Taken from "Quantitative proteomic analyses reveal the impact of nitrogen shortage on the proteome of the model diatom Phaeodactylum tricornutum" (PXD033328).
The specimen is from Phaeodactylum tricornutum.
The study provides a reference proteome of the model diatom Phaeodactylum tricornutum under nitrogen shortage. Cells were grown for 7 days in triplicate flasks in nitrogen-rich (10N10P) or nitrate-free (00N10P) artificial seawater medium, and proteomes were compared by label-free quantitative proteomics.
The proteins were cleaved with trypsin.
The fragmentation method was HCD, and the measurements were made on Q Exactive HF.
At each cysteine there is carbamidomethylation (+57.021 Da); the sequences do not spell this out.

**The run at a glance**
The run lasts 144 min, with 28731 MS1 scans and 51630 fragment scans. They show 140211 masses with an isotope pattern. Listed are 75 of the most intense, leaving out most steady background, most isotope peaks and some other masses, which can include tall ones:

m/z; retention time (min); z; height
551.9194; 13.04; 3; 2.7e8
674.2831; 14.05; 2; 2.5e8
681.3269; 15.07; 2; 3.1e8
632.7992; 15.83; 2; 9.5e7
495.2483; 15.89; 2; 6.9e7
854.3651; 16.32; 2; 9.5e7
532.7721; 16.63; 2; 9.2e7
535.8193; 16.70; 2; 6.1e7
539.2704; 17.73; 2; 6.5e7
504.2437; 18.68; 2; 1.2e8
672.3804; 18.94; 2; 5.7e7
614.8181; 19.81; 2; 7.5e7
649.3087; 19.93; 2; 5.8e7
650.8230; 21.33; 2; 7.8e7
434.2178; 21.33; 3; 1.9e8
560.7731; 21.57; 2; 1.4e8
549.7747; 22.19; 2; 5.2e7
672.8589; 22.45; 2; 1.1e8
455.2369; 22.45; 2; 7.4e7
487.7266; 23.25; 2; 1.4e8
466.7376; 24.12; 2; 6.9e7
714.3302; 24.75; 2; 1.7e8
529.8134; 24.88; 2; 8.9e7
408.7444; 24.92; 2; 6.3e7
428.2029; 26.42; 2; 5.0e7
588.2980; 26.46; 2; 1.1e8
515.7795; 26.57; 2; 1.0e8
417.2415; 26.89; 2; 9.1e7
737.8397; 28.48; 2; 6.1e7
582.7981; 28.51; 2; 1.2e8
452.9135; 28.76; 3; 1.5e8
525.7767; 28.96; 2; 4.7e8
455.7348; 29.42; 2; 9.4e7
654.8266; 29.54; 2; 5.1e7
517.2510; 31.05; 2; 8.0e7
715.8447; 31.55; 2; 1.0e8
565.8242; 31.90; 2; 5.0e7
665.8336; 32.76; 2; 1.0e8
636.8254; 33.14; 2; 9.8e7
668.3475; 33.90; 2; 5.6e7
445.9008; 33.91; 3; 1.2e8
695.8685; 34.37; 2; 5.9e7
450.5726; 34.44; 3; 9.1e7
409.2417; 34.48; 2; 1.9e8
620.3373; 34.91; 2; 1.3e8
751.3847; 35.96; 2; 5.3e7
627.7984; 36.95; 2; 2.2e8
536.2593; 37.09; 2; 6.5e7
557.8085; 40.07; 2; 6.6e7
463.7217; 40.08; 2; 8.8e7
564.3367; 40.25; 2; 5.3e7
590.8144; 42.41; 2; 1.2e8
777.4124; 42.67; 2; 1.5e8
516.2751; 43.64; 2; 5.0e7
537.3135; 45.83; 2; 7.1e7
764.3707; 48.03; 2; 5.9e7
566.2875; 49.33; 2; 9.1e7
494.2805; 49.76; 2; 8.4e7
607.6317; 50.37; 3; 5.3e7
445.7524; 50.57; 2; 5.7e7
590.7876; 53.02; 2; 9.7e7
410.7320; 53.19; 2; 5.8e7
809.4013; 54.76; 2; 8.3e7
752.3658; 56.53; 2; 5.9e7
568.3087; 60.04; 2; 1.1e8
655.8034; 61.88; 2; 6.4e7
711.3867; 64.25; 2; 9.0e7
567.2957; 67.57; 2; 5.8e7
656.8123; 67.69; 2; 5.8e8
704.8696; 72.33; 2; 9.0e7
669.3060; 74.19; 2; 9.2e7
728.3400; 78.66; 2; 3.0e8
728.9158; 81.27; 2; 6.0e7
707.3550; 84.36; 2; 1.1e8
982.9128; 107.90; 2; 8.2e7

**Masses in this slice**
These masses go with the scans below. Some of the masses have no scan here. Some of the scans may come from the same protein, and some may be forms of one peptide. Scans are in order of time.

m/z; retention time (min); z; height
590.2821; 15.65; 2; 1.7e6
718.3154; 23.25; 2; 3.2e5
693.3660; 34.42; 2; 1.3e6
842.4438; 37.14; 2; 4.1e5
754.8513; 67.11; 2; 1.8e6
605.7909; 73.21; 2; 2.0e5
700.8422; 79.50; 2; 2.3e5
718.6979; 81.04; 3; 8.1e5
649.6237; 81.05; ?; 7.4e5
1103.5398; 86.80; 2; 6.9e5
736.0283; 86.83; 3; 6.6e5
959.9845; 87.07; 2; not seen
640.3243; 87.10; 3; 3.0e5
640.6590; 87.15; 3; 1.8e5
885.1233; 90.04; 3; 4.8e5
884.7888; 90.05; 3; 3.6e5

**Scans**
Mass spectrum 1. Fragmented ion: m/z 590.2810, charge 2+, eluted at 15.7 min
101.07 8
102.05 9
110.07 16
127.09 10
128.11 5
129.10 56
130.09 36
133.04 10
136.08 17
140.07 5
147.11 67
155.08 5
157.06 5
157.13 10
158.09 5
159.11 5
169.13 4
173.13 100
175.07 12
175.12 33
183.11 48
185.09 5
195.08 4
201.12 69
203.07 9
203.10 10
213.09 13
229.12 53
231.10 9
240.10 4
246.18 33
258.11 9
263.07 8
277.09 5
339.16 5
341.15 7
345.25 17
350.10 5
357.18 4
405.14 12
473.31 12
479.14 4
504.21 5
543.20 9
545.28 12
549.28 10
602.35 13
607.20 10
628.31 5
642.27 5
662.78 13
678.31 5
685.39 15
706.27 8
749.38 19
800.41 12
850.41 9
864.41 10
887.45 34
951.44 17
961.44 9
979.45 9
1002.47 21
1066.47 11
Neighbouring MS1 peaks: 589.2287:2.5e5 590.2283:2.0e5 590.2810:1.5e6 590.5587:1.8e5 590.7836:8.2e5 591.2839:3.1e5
Likeliest peptide: LDSDM(+15.99)EQVVK, probability 0.99
Peaks accounted for:
101.07 8 immonium Q
102.05 9 immonium E
110.07 16 unknown
127.09 10 unknown
128.11 5 unknown
129.10 56 y1-H2O
130.09 36 y1-NH3
133.04 10 unknown
136.08 17 unknown
140.07 5 unknown
147.11 67 y1
155.08 5 unknown
157.06 5 unknown
157.13 10 unknown
158.09 5 unknown
159.11 5 unknown
169.13 4 unknown
173.13 100 unknown
175.07 12 unknown
175.12 33 unknown
183.11 48 unknown
185.09 5 unknown
195.08 4 unknown
201.12 69 a2
203.07 9 unknown
203.10 10 unknown
213.09 13 unknown
229.12 53 b2
231.10 9 unknown
240.10 4 unknown
246.18 33 y2
258.11 9 unknown
263.07 8 unknown
277.09 5 unknown
339.16 5 int(EQV-H2O)
341.15 7 unknown
345.25 17 y3
350.10 5 int(SDM(+15.99))
357.18 4 int(EQV)
405.14 12 int(M(+15.99)EQ)
473.31 12 y4
479.14 4 int(SDM(+15.99)E)
504.21 5 int(M(+15.99)EQV)
543.20 9 unknown
545.28 12 unknown
549.28 10 unknown
602.35 13 y5
607.20 10 unknown
628.31 5 unknown
642.27 5 unknown
662.78 13 unknown
678.31 5 unknown
685.39 15 y6-CH4SO
706.27 8 unknown
749.38 19 y6
800.41 12 y7-CH4SO
850.41 9 unknown
864.41 10 y7
887.45 34 y8-CH4SO
951.44 17 y8
961.44 9 unknown
979.45 9 unknown
1002.47 21 y9-CH4SO
1066.47 11 y9

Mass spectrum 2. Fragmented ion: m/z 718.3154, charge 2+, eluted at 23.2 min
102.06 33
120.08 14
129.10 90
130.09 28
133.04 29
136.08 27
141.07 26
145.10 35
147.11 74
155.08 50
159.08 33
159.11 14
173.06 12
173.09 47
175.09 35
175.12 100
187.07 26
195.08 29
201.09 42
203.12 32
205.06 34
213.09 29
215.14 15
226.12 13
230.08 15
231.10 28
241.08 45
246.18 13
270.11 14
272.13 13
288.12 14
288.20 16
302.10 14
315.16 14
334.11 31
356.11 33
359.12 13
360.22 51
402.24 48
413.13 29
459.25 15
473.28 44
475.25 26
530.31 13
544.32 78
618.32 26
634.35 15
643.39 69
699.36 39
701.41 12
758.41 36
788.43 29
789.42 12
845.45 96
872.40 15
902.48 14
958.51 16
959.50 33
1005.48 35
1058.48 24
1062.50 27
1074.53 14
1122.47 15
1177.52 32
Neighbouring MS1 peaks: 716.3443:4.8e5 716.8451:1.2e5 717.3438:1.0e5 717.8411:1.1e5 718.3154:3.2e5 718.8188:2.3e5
Likeliest peptide: EEDGCSDVAANLR, probability 0.90
Peaks accounted for:
102.06 33 a1
120.08 14 unknown
129.10 90 unknown
130.09 28 unknown
133.04 29 immonium C(cam)
136.08 27 unknown
141.07 26 unknown
145.10 35 unknown
147.11 74 unknown
155.08 50 unknown
159.08 33 unknown
159.11 14 unknown
173.06 12 unknown
173.09 47 unknown
175.09 35 unknown
175.12 100 y1
187.07 26 unknown
195.08 29 unknown
201.09 42 unknown
203.12 32 unknown
205.06 34 unknown
213.09 29 unknown
215.14 15 unknown
226.12 13 unknown
230.08 15 unknown
231.10 28 a2
241.08 45 b2-H2O
246.18 13 unknown
270.11 14 unknown
272.13 13 unknown
288.12 14 unknown
288.20 16 y2
302.10 14 int(EDG)
315.16 14 unknown
334.11 31 unknown
356.11 33 b3-H2O
359.12 13 unknown
360.22 51 unknown
402.24 48 y3
413.13 29 b4-H2O
459.25 15 unknown
473.28 44 y4
475.25 26 unknown
530.31 13 unknown
544.32 78 y5
618.32 26 unknown
634.35 15 unknown
643.39 69 y6
699.36 39 unknown
701.41 12 unknown
758.41 36 y7
788.43 29 unknown
789.42 12 unknown
845.45 96 y8
872.40 15 unknown
902.48 14 unknown
958.51 16 unknown
959.50 33 unknown
1005.48 35 y9
1058.48 24 unknown
1062.50 27 y10
1074.53 14 unknown
1122.47 15 unknown
1177.52 32 y11

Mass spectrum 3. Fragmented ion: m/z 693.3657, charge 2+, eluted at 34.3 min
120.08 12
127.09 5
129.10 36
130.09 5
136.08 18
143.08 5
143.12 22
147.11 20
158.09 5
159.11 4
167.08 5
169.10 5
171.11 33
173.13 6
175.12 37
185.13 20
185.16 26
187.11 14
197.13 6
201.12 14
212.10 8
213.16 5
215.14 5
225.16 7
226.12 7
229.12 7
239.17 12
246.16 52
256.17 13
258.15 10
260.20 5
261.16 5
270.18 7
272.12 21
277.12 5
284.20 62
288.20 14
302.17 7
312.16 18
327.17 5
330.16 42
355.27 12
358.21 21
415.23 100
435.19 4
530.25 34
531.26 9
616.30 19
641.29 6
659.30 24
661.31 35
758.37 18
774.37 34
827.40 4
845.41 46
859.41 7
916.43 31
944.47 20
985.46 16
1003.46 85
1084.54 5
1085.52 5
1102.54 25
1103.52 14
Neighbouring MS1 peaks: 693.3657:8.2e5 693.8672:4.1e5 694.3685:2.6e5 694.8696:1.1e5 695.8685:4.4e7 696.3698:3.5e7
Likeliest peptide: LGIVSGTVEDGPNK, probability 0.99
Peaks accounted for:
120.08 12 unknown
127.09 5 unknown
129.10 36 y1-H2O
130.09 5 y1-NH3
136.08 18 unknown
143.08 5 unknown
143.12 22 a2
147.11 20 y1
158.09 5 unknown
159.11 4 int(VS-CO)
167.08 5 unknown
169.10 5 int(VS-H2O)
171.11 33 b2
173.13 6 int(TV-CO)
175.12 37 unknown
185.13 20 unknown
185.16 26 int(IV-CO)
187.11 14 int(VS)
197.13 6 unknown
201.12 14 int(TV)
212.10 8 int(PN)
213.16 5 int(IV)
215.14 5 unknown
225.16 7 unknown
226.12 7 unknown
229.12 7 int(VE)
239.17 12 unknown
246.16 52 unknown
256.17 13 unknown
258.15 10 unknown
260.20 5 unknown
261.16 5 y2
270.18 7 int(GIV)
272.12 21 unknown
277.12 5 unknown
284.20 62 b3
288.20 14 unknown
302.17 7 unknown
312.16 18 int(TVE-H2O)
327.17 5 unknown
330.16 42 int(TVE)
355.27 12 unknown
358.21 21 y3
415.23 100 y4
435.19 4 unknown
530.25 34 y5
531.26 9 unknown
616.30 19 unknown
641.29 6 y6-H2O
659.30 24 y6
661.31 35 unknown
758.37 18 y7
774.37 34 unknown
827.40 4 unknown
845.41 46 unknown
859.41 7 y8
916.43 31 y9
944.47 20 unknown
985.46 16 y10-H2O
1003.46 85 y10
1084.54 5 unknown
1085.52 5 unknown
1102.54 25 y11
1103.52 14 unknown

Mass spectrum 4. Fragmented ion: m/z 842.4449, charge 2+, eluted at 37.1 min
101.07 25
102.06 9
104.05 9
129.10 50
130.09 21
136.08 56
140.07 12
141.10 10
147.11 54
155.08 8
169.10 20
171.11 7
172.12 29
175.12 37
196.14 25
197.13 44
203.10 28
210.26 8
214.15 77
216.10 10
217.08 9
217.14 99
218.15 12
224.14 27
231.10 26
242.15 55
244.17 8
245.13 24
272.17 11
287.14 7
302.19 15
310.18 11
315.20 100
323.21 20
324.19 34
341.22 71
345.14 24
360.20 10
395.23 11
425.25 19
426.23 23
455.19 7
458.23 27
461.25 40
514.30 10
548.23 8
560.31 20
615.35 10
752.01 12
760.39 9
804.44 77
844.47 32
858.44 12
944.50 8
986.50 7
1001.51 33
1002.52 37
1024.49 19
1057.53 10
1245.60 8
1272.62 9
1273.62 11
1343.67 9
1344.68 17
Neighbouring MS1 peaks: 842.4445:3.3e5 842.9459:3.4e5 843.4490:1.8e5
Likeliest peptide: QLVASQAQGWTAQPAK, probability 0.99
Peaks accounted for:
101.07 25 a1
102.06 9 unknown
104.05 9 unknown
129.10 50 y1-H2O
130.09 21 y1-NH3
136.08 56 unknown
140.07 12 unknown
141.10 10 unknown
147.11 54 y1
155.08 8 unknown
169.10 20 unknown
171.11 7 unknown
172.12 29 unknown
175.12 37 unknown
196.14 25 unknown
197.13 44 unknown
203.10 28 unknown
210.26 8 unknown
214.15 77 a2
216.10 10 unknown
217.08 9 unknown
217.14 99 unknown
218.15 12 y2
224.14 27 b2-H2O
231.10 26 unknown
242.15 55 b2
244.17 8 unknown
245.13 24 unknown
272.17 11 unknown
287.14 7 int(ASQ)
302.19 15 unknown
310.18 11 unknown
315.20 100 y3
323.21 20 b3-H2O
324.19 34 b3-NH3
341.22 71 b3
345.14 24 unknown
360.20 10 unknown
395.23 11 b4-NH3
425.25 19 y4-H2O
426.23 23 y4-NH3
455.19 7 unknown
458.23 27 unknown
461.25 40 unknown
514.30 10 y5
548.23 8 unknown
560.31 20 unknown
615.35 10 y6
752.01 12 unknown
760.39 9 unknown
804.44 77 unknown
844.47 32 unknown
858.44 12 y8
944.50 8 unknown
986.50 7 y9
1001.51 33 unknown
1002.52 37 unknown
1024.49 19 unknown
1057.53 10 y10
1245.60 8 unknown
1272.62 9 y12
1273.62 11 y12 13C
1343.67 9 y13
1344.68 17 unknown

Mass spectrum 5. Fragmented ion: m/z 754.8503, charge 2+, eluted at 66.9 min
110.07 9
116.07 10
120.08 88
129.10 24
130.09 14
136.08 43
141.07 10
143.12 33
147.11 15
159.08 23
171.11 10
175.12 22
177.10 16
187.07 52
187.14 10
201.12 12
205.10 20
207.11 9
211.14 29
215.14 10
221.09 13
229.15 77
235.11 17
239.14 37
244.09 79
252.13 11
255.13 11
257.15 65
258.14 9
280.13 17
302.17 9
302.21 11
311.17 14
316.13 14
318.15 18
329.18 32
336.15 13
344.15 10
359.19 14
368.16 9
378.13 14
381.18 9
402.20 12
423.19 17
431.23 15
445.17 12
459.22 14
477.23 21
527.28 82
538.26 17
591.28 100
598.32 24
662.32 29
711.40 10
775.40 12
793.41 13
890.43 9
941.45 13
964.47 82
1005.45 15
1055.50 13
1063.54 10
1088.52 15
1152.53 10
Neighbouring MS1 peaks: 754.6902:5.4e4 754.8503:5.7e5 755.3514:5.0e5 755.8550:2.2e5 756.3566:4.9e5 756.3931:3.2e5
Likeliest peptide: GEGLFDDLAPAM(+15.99)EK, probability 0.99
Peaks accounted for:
110.07 9 unknown
116.07 10 unknown
120.08 88 immonium F
129.10 24 y1-H2O
130.09 14 y1-NH3
136.08 43 unknown
141.07 10 unknown
143.12 33 unknown
147.11 15 y1
159.08 23 a2
171.11 10 unknown
175.12 22 unknown
177.10 16 unknown
187.07 52 b2
187.14 10 unknown
201.12 12 unknown
205.10 20 unknown
207.11 9 unknown
211.14 29 unknown
215.14 10 unknown
221.09 13 unknown
229.15 77 unknown
235.11 17 unknown
239.14 37 unknown
244.09 79 b3
252.13 11 unknown
255.13 11 unknown
257.15 65 unknown
258.14 9 y2-H2O
280.13 17 unknown
302.17 9 unknown
302.21 11 unknown
311.17 14 unknown
316.13 14 int(PAM(+15.99))
318.15 18 unknown
329.18 32 unknown
336.15 13 unknown
344.15 10 int(DDL)
359.19 14 y3-CH4SO
368.16 9 unknown
378.13 14 int(FDD)
381.18 9 unknown
402.20 12 unknown
423.19 17 y3
431.23 15 unknown
445.17 12 int(PAM(+15.99)E)
459.22 14 unknown
477.23 21 unknown
527.28 82 y5-CH4SO
538.26 17 unknown
591.28 100 y5
598.32 24 y6-CH4SO
662.32 29 y6
711.40 10 y7-CH4SO
775.40 12 y7
793.41 13 unknown
890.43 9 y8
941.45 13 unknown
964.47 82 unknown
1005.45 15 y9
1055.50 13 unknown
1063.54 10 unknown
1088.52 15 y10-CH4SO
1152.53 10 y10

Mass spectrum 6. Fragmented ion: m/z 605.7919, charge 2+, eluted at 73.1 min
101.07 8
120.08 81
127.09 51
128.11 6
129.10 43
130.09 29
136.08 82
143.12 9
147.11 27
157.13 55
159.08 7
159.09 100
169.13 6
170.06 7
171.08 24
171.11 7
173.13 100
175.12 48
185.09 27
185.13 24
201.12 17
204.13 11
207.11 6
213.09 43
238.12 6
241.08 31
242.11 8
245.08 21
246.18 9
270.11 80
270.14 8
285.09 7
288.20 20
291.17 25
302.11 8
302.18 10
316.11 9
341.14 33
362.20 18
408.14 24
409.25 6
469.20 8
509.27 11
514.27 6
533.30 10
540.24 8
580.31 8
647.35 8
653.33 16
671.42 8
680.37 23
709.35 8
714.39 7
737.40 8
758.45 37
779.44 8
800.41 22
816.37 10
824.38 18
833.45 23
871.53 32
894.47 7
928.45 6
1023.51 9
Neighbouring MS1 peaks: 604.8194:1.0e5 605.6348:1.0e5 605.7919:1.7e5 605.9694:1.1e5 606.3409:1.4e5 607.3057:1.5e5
Likeliest peptide: SLWDEAFASGK, probability 0.99
Peaks accounted for:
101.07 8 unknown
120.08 81 immonium F
127.09 51 unknown
128.11 6 unknown
129.10 43 y1-H2O
130.09 29 y1-NH3
136.08 82 unknown
143.12 9 unknown
147.11 27 y1
157.13 55 unknown
159.08 7 unknown
159.09 100 immonium W
169.13 6 unknown
170.06 7 unknown
171.08 24 unknown
171.11 7 unknown
173.13 100 a2
175.12 48 unknown
185.09 27 unknown
185.13 24 unknown
201.12 17 b2
204.13 11 y2
207.11 6 unknown
213.09 43 unknown
238.12 6 unknown
241.08 31 unknown
242.11 8 unknown
245.08 21 unknown
246.18 9 unknown
270.11 80 unknown
270.14 8 unknown
285.09 7 unknown
288.20 20 unknown
291.17 25 y3
302.11 8 unknown
302.18 10 unknown
316.11 9 int(DEA)
341.14 33 unknown
362.20 18 y4
408.14 24 unknown
409.25 6 unknown
469.20 8 unknown
509.27 11 y5
514.27 6 unknown
533.30 10 unknown
540.24 8 unknown
580.31 8 y6
647.35 8 unknown
653.33 16 unknown
671.42 8 unknown
680.37 23 unknown
709.35 8 y7
714.39 7 unknown
737.40 8 unknown
758.45 37 unknown
779.44 8 unknown
800.41 22 unknown
816.37 10 unknown
824.38 18 y8
833.45 23 unknown
871.53 32 unknown
894.47 7 unknown
928.45 6 unknown
1023.51 9 unknown

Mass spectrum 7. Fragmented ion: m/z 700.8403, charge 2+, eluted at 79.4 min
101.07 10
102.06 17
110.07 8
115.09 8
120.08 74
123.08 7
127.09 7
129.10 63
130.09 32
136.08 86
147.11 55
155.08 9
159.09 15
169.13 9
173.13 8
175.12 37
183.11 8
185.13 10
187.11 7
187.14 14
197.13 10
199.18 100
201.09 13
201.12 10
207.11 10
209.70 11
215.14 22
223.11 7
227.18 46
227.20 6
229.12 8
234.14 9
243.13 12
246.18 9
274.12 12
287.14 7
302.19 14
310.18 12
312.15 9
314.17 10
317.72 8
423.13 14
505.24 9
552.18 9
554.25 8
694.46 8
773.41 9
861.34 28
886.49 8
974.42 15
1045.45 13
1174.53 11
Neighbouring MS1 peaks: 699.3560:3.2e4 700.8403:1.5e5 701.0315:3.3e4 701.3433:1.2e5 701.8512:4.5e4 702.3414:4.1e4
Likeliest peptide: LLEALCFDEYK, probability 0.99
Peaks accounted for:
101.07 10 unknown
102.06 17 immonium E
110.07 8 unknown
115.09 8 unknown
120.08 74 immonium F
123.08 7 unknown
127.09 7 unknown
129.10 63 y1-H2O
130.09 32 y1-NH3
136.08 86 immonium Y
147.11 55 y1
155.08 9 unknown
159.09 15 unknown
169.13 9 unknown
173.13 8 unknown
175.12 37 unknown
183.11 8 unknown
185.13 10 int(AL)
187.11 7 unknown
187.14 14 unknown
197.13 10 unknown
199.18 100 a2
201.09 13 int(EA)
201.12 10 unknown
207.11 10 unknown
209.70 11 unknown
215.14 22 int(LE-CO)
223.11 7 unknown
227.18 46 b2
227.20 6 unknown
229.12 8 unknown
234.14 9 unknown
243.13 12 int(LE)
246.18 9 unknown
274.12 12 int(LC)
287.14 7 unknown
302.19 14 unknown
310.18 12 y2
312.15 9 unknown
314.17 10 int(LEA)
317.72 8 unknown
423.13 14 int(CFD)
505.24 9 unknown
552.18 9 int(CFDE)
554.25 8 y4
694.46 8 unknown
773.41 9 unknown
861.34 28 y6
886.49 8 unknown
974.42 15 y7
1045.45 13 y8
1174.53 11 y9

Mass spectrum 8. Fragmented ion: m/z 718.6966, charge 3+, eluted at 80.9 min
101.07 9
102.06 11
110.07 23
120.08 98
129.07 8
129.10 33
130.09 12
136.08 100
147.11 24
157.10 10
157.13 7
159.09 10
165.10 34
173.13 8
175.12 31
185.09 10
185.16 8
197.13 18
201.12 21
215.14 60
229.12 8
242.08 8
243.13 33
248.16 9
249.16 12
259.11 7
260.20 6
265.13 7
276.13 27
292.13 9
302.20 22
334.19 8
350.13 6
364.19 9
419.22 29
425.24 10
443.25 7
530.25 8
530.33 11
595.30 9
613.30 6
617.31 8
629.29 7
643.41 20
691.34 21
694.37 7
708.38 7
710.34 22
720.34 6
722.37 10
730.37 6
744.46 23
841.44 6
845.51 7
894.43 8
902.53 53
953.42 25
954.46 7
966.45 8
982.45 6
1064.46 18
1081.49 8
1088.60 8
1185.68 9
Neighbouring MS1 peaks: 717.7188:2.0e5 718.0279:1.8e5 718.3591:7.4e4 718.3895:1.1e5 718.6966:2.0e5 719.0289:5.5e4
Likeliest peptide: EILSSTVELVQNEYQGNTK with an M+2 precursor, probability 0.90
Peaks accounted for:
101.07 9 immonium Q
102.06 11 a1
110.07 23 unknown
120.08 98 unknown
129.07 8 unknown
129.10 33 y1-H2O
130.09 12 y1-NH3
136.08 100 immonium Y
147.11 24 y1
157.10 10 unknown
157.13 7 unknown
159.09 10 unknown
165.10 34 unknown
173.13 8 unknown
175.12 31 unknown
185.09 10 unknown
185.16 8 unknown
197.13 18 unknown
201.12 21 unknown
215.14 60 a2
229.12 8 unknown
242.08 8 unknown
243.13 33 b2
248.16 9 y2
249.16 12 unknown
259.11 7 unknown
260.20 6 unknown
265.13 7 unknown
276.13 27 unknown
292.13 9 unknown
302.20 22 unknown
334.19 8 unknown
350.13 6 unknown
364.19 9 unknown
419.22 29 y4
425.24 10 b4-H2O
443.25 7 b4
530.25 8 y5-NH3
530.33 11 unknown
595.30 9 unknown
613.30 6 unknown
617.31 8 unknown
629.29 7 unknown
643.41 20 unknown
691.34 21 unknown
694.37 7 unknown
708.38 7 unknown
710.34 22 y6
720.34 6 unknown
722.37 10 unknown
730.37 6 unknown
744.46 23 unknown
841.44 6 b8-H2O
845.51 7 unknown
894.43 8 unknown
902.53 53 unknown
953.42 25 y8
954.46 7 unknown
966.45 8 unknown
982.45 6 unknown
1064.46 18 y9-NH3
1081.49 8 y9
1088.60 8 unknown
1185.68 9 unknown

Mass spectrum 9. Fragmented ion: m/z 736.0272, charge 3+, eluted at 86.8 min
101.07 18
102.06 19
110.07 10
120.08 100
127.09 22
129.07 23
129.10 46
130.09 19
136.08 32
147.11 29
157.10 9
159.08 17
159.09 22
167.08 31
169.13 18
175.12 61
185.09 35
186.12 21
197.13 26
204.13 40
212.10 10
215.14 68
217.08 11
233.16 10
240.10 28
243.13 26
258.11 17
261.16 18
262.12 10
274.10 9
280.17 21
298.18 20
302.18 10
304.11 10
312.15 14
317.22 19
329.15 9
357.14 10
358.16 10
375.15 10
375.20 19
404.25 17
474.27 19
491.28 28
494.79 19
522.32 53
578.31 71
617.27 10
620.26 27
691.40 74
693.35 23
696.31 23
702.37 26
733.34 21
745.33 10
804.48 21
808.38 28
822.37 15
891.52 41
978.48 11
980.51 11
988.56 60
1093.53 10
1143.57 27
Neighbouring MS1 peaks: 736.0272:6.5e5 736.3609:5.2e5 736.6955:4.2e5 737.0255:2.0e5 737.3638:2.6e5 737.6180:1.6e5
Likeliest peptide: ASDTLEQEASDAPSILSSSLGK, probability 0.99
Peaks accounted for:
101.07 18 immonium Q
102.06 19 immonium E
110.07 10 unknown
120.08 100 unknown
127.09 22 unknown
129.07 23 unknown
129.10 46 y1-H2O
130.09 19 y1-NH3
136.08 32 unknown
147.11 29 y1
157.10 9 unknown
159.08 17 b2
159.09 22 unknown
167.08 31 unknown
169.13 18 unknown
175.12 61 unknown
185.09 35 unknown
186.12 21 y2-H2O
197.13 26 unknown
204.13 40 y2
212.10 10 unknown
215.14 68 unknown
217.08 11 unknown
233.16 10 unknown
240.10 28 unknown
243.13 26 unknown
258.11 17 unknown
261.16 18 unknown
262.12 10 unknown
274.10 9 b3
280.17 21 int(PSI-H2O)
298.18 20 int(PSI)
302.18 10 unknown
304.11 10 int(SDT)
312.15 14 unknown
317.22 19 y3
329.15 9 int(QEA)
357.14 10 b4-H2O
358.16 10 unknown
375.15 10 b4
375.20 19 unknown
404.25 17 y4
474.27 19 unknown
491.28 28 y5
494.79 19 y10²⁺
522.32 53 unknown
578.31 71 y6
617.27 10 b6
620.26 27 unknown
691.40 74 y7
693.35 23 unknown
696.31 23 unknown
702.37 26 unknown
733.34 21 unknown
745.33 10 b7
804.48 21 y8
808.38 28 unknown
822.37 15 unknown
891.52 41 y9
978.48 11 unknown
980.51 11 unknown
988.56 60 y10
1093.53 10 unknown
1143.57 27 unknown

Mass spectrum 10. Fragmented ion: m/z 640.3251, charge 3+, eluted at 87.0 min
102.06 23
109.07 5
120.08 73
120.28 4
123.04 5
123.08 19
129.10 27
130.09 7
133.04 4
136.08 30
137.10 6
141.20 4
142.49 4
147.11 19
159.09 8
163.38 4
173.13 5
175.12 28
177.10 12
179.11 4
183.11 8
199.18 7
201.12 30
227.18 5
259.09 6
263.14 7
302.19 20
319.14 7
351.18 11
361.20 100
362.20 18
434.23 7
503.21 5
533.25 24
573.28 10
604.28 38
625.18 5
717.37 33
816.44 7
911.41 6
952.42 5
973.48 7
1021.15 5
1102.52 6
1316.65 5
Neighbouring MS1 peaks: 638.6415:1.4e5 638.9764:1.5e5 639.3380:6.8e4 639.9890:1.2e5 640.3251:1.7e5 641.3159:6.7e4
Likeliest peptide: DKITDISAEEVLAGDWR with an M+1 precursor, probability 0.99
Peaks accounted for:
102.06 23 immonium E
109.07 5 unknown
120.08 73 unknown
120.28 4 unknown
123.04 5 unknown
123.08 19 unknown
129.10 27 unknown
130.09 7 unknown
133.04 4 unknown
136.08 30 unknown
137.10 6 unknown
141.20 4 unknown
142.49 4 unknown
147.11 19 unknown
159.09 8 immonium W
163.38 4 unknown
173.13 5 unknown
175.12 28 y1
177.10 12 unknown
179.11 4 b3²⁺
183.11 8 unknown
199.18 7 unknown
201.12 30 unknown
227.18 5 unknown
259.09 6 unknown
263.14 7 unknown
302.19 20 unknown
319.14 7 unknown
351.18 11 unknown
361.20 100 y2
362.20 18 unknown
434.23 7 unknown
503.21 5 unknown
533.25 24 y4
573.28 10 b5
604.28 38 y5
625.18 5 unknown
717.37 33 y6
816.44 7 y7
911.41 6 unknown
952.42 5 unknown
973.48 7 b9
1021.15 5 unknown
1102.52 6 b10
1316.65 5 unknown

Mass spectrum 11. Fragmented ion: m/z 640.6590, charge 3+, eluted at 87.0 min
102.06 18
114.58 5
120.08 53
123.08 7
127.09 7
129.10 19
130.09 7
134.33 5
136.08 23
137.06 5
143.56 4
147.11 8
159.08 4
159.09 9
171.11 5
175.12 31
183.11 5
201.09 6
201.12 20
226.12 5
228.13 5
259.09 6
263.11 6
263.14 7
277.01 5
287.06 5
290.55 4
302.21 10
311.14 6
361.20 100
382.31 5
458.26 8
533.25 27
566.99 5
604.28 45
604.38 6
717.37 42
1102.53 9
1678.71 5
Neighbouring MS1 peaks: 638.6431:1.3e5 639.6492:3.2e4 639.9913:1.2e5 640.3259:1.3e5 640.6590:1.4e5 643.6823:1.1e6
Likeliest peptide: DKITDISAEEVLAGDWR with an M+2 precursor, probability 0.90
Peaks accounted for:
102.06 18 immonium E
114.58 5 unknown
120.08 53 unknown
123.08 7 unknown
127.09 7 unknown
129.10 19 unknown
130.09 7 unknown
134.33 5 unknown
136.08 23 unknown
137.06 5 unknown
143.56 4 unknown
147.11 8 unknown
159.08 4 int(SA)
159.09 9 immonium W
171.11 5 unknown
175.12 31 y1
183.11 5 int(IS-H2O)
201.09 6 int(AE)
201.12 20 int(IS)
226.12 5 b2-H2O
228.13 5 unknown
259.09 6 int(EE)
263.11 6 unknown
263.14 7 unknown
277.01 5 unknown
287.06 5 unknown
290.55 4 unknown
302.21 10 unknown
311.14 6 unknown
361.20 100 y2
382.31 5 unknown
458.26 8 b4
533.25 27 y4
566.99 5 unknown
604.28 45 y5
604.38 6 unknown
717.37 42 y6
1102.53 9 b10
1678.71 5 unknown

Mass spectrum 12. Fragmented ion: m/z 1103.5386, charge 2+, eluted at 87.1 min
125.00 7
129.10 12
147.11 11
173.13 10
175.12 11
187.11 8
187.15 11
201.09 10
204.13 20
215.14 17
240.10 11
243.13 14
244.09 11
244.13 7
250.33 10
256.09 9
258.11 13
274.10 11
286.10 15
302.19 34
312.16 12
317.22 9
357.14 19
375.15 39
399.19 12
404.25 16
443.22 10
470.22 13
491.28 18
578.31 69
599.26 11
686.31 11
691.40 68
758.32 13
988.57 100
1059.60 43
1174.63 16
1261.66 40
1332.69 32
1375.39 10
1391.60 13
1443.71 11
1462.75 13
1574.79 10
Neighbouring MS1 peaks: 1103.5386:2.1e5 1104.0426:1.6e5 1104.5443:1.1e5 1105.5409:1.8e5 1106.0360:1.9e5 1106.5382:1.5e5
Same neutral mass as scan 9, at another charge and at about the same time. Recurring here: that scan's y1, y2, y3, y4, y5, y6, y7 and y10.
Likeliest peptide: ASDTLEQEASDAPSILSSSLGK, probability 0.99
Peaks accounted for:
125.00 7 unknown
129.10 12 y1-H2O
147.11 11 y1
173.13 10 unknown
175.12 11 unknown
187.11 8 y2-NH3
187.15 11 int(TL-CO)
201.09 10 int(EA)
204.13 20 y2
215.14 17 int(TL)
240.10 11 int(EQ-H2O)
243.13 14 int(LE)
244.09 11 unknown
244.13 7 unknown
250.33 10 unknown
256.09 9 b3-H2O
258.11 13 int(EQ)
274.10 11 b3
286.10 15 unknown
302.19 34 unknown
312.16 12 unknown
317.22 9 y3
357.14 19 b4-H2O
375.15 39 b4
399.19 12 unknown
404.25 16 y4
443.22 10 unknown
470.22 13 b5-H2O
491.28 18 y5
578.31 69 y6
599.26 11 b6-H2O
686.31 11 unknown
691.40 68 y7
758.32 13 unknown
988.57 100 y10
1059.60 43 y11
1174.63 16 y12
1261.66 40 y13
1332.69 32 y14
1375.39 10 unknown
1391.60 13 unknown
1443.71 11 y15-H2O
1462.75 13 unknown
1574.79 10 unknown

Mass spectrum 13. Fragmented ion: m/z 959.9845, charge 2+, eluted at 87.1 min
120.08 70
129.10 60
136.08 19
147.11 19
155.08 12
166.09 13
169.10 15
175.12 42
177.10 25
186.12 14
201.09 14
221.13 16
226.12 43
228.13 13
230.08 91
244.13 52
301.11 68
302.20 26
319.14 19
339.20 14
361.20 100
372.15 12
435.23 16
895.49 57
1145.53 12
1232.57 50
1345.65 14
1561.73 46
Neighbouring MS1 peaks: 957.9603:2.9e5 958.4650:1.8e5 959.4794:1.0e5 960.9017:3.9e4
Likeliest peptide: DKITDISAEEVLAGDWR with an M+1 precursor, probability 0.90
Peaks accounted for:
120.08 70 unknown
129.10 60 unknown
136.08 19 unknown
147.11 19 unknown
155.08 12 unknown
166.09 13 unknown
169.10 15 unknown
175.12 42 y1
177.10 25 unknown
186.12 14 unknown
201.09 14 unknown
221.13 16 unknown
226.12 43 b2-H2O
228.13 13 unknown
230.08 91 unknown
244.13 52 b2
301.11 68 unknown
302.20 26 unknown
319.14 19 unknown
339.20 14 b3-H2O
361.20 100 y2
372.15 12 unknown
435.23 16 unknown
895.49 57 unknown
1145.53 12 unknown
1232.57 50 y11
1345.65 14 y12
1561.73 46 y14

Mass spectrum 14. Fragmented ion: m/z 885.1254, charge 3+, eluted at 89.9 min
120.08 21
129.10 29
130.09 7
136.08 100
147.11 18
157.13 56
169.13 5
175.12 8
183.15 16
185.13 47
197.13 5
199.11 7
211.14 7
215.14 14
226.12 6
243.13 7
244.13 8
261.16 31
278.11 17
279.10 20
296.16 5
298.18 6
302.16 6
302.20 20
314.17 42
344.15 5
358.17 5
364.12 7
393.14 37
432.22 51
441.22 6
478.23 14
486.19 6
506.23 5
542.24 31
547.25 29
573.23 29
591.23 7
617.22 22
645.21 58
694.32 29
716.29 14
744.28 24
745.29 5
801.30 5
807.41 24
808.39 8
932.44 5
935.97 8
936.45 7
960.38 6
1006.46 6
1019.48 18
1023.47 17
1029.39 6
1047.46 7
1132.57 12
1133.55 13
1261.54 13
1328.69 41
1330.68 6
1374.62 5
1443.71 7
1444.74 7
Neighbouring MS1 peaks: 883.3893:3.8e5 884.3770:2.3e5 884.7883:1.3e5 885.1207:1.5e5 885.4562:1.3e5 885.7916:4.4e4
Likeliest peptide: AIEIASPTPLSEDPVLSTYINHER with an M+1 precursor, probability 0.90
Peaks accounted for:
120.08 21 unknown
129.10 29 unknown
130.09 7 unknown
136.08 100 immonium Y
147.11 18 unknown
157.13 56 a2
169.13 5 unknown
175.12 8 y1
183.15 16 unknown
185.13 47 b2
197.13 5 unknown
199.11 7 unknown
211.14 7 unknown
215.14 14 unknown
226.12 6 unknown
243.13 7 unknown
244.13 8 unknown
261.16 31 unknown
278.11 17 unknown
279.10 20 unknown
296.16 5 b3-H2O
298.18 6 int(PLS)
302.16 6 unknown
302.20 20 unknown
314.17 42 b3
344.15 5 unknown
358.17 5 unknown
364.12 7 unknown
393.14 37 unknown
432.22 51 unknown
441.22 6 y3
478.23 14 unknown
486.19 6 unknown
506.23 5 unknown
542.24 31 int(PLSED)
547.25 29 unknown
573.23 29 unknown
591.23 7 unknown
617.22 22 unknown
645.21 58 unknown
694.32 29 unknown
716.29 14 unknown
744.28 24 unknown
745.29 5 unknown
801.30 5 unknown
807.41 24 unknown
808.39 8 unknown
932.44 5 y7
935.97 8 unknown
936.45 7 unknown
960.38 6 unknown
1006.46 6 unknown
1019.48 18 y8
1023.47 17 unknown
1029.39 6 unknown
1047.46 7 unknown
1132.57 12 y9
1133.55 13 unknown
1261.54 13 unknown
1328.69 41 y11
1330.68 6 unknown
1374.62 5 unknown
1443.71 7 y12
1444.74 7 unknown

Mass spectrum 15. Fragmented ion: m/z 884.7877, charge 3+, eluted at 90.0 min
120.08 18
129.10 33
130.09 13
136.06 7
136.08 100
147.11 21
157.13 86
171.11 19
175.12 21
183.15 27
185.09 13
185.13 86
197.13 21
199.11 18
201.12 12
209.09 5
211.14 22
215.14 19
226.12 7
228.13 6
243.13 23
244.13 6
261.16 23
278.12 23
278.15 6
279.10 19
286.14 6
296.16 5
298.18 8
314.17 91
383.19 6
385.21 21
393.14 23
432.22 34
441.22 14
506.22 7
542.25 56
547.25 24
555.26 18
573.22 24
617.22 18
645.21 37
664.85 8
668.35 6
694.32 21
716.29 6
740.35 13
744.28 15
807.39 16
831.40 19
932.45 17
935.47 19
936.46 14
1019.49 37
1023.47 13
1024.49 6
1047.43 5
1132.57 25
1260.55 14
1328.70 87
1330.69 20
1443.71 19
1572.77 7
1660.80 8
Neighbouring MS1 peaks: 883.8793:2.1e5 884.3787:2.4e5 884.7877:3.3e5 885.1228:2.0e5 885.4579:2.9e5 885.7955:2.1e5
Likeliest peptide: AIEIASPTPLSEDPVLSTYINHER, probability 0.99
Peaks accounted for:
120.08 18 unknown
129.10 33 unknown
130.09 13 unknown
136.06 7 unknown
136.08 100 immonium Y
147.11 21 unknown
157.13 86 a2
171.11 19 int(PT-CO)
175.12 21 y1
183.15 27 int(PL-CO)
185.09 13 int(SP)
185.13 86 b2
197.13 21 int(PV)
199.11 18 int(PT)
201.12 12 int(LS)
209.09 5 unknown
211.14 22 int(PL)
215.14 19 int(IE-CO)
226.12 7 unknown
228.13 6 int(IN)
243.13 23 int(IE)
244.13 6 unknown
261.16 23 unknown
278.12 23 unknown
278.15 6 unknown
279.10 19 unknown
286.14 6 int(SPT)
296.16 5 b3-H2O
298.18 8 int(PLS)
314.17 91 b3
383.19 6 int(SPTP)
385.21 21 unknown
393.14 23 unknown
432.22 34 unknown
441.22 14 y3
506.22 7 unknown
542.25 56 int(PLSED)
547.25 24 unknown
555.26 18 y4
573.22 24 unknown
617.22 18 unknown
645.21 37 unknown
664.85 8 y11²⁺
668.35 6 y5
694.32 21 unknown
716.29 6 unknown
740.35 13 unknown
744.28 15 unknown
807.39 16 unknown
831.40 19 y6
932.45 17 y7
935.47 19 y16²⁺
936.46 14 unknown
1019.49 37 y8
1023.47 13 unknown
1024.49 6 unknown
1047.43 5 unknown
1132.57 25 y9
1260.55 14 unknown
1328.70 87 y11
1330.69 20 unknown
1443.71 19 y12
1572.77 7 y13
1660.80 8 unknown

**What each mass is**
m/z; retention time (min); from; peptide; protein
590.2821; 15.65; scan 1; LDSDM(+15.99)EQVVK; Uncharacterized protein (B7G500)
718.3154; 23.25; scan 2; EEDGCSDVAANLR; Cupin (A0A8J9T816)
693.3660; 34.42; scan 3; LGIVSGTVEDGPNK; RRM domain-containing protein (A0A8J9TES8)
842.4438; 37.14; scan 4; QLVASQAQGWTAQPAK; Uncharacterized protein (B7G500)
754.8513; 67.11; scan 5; GEGLFDDLAPAM(+15.99)EK; Uncharacterized protein (B7G500)
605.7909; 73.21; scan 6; SLWDEAFASGK; Cupin (A0A8J9T816)
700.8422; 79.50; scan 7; LLEALCFDEYK; Uncharacterized protein (B7G500)
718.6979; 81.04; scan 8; EILSSTVELVQNEYQGNTK with an M+2 precursor; Uncharacterized protein (B7G500)
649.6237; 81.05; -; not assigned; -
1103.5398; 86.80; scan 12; ASDTLEQEASDAPSILSSSLGK; Uncharacterized protein (B7G500)
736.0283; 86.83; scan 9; ASDTLEQEASDAPSILSSSLGK; Uncharacterized protein (B7G500)
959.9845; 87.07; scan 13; DKITDISAEEVLAGDWR with an M+1 precursor; Uncharacterized protein (B7G500)
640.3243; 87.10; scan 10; DKITDISAEEVLAGDWR with an M+1 precursor; Uncharacterized protein (B7G500)
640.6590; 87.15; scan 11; DKITDISAEEVLAGDWR with an M+2 precursor; Uncharacterized protein (B7G500)
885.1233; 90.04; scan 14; AIEIASPTPLSEDPVLSTYINHER with an M+1 precursor; RRM domain-containing protein (A0A8J9TES8)
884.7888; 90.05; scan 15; AIEIASPTPLSEDPVLSTYINHER; RRM domain-containing protein (A0A8J9TES8)

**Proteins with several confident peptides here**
- Scans 1, 4, 5, 7, 8, 9, 10, 11, 12 and 13: 7 peptides of Uncharacterized protein (PHATRDRAFT_47811, B7G500). These scans cover residues 82-95, 224-242, 258-279, 303-313, 325-334, 346-361 and 428-444 of its 460 residues.
- Scans 2 and 6: 2 peptides of Cupin (PTTT1_LOCUS54468, A0A8J9T816). These scans cover residues 120-132 and 163-173 of its 289 residues.
- Scans 3, 14 and 15: 2 peptides of RRM domain-containing protein (PTTT1_LOCUS52122, A0A8J9TES8). These scans cover residues 31-54 and 112-125 of its 215 residues.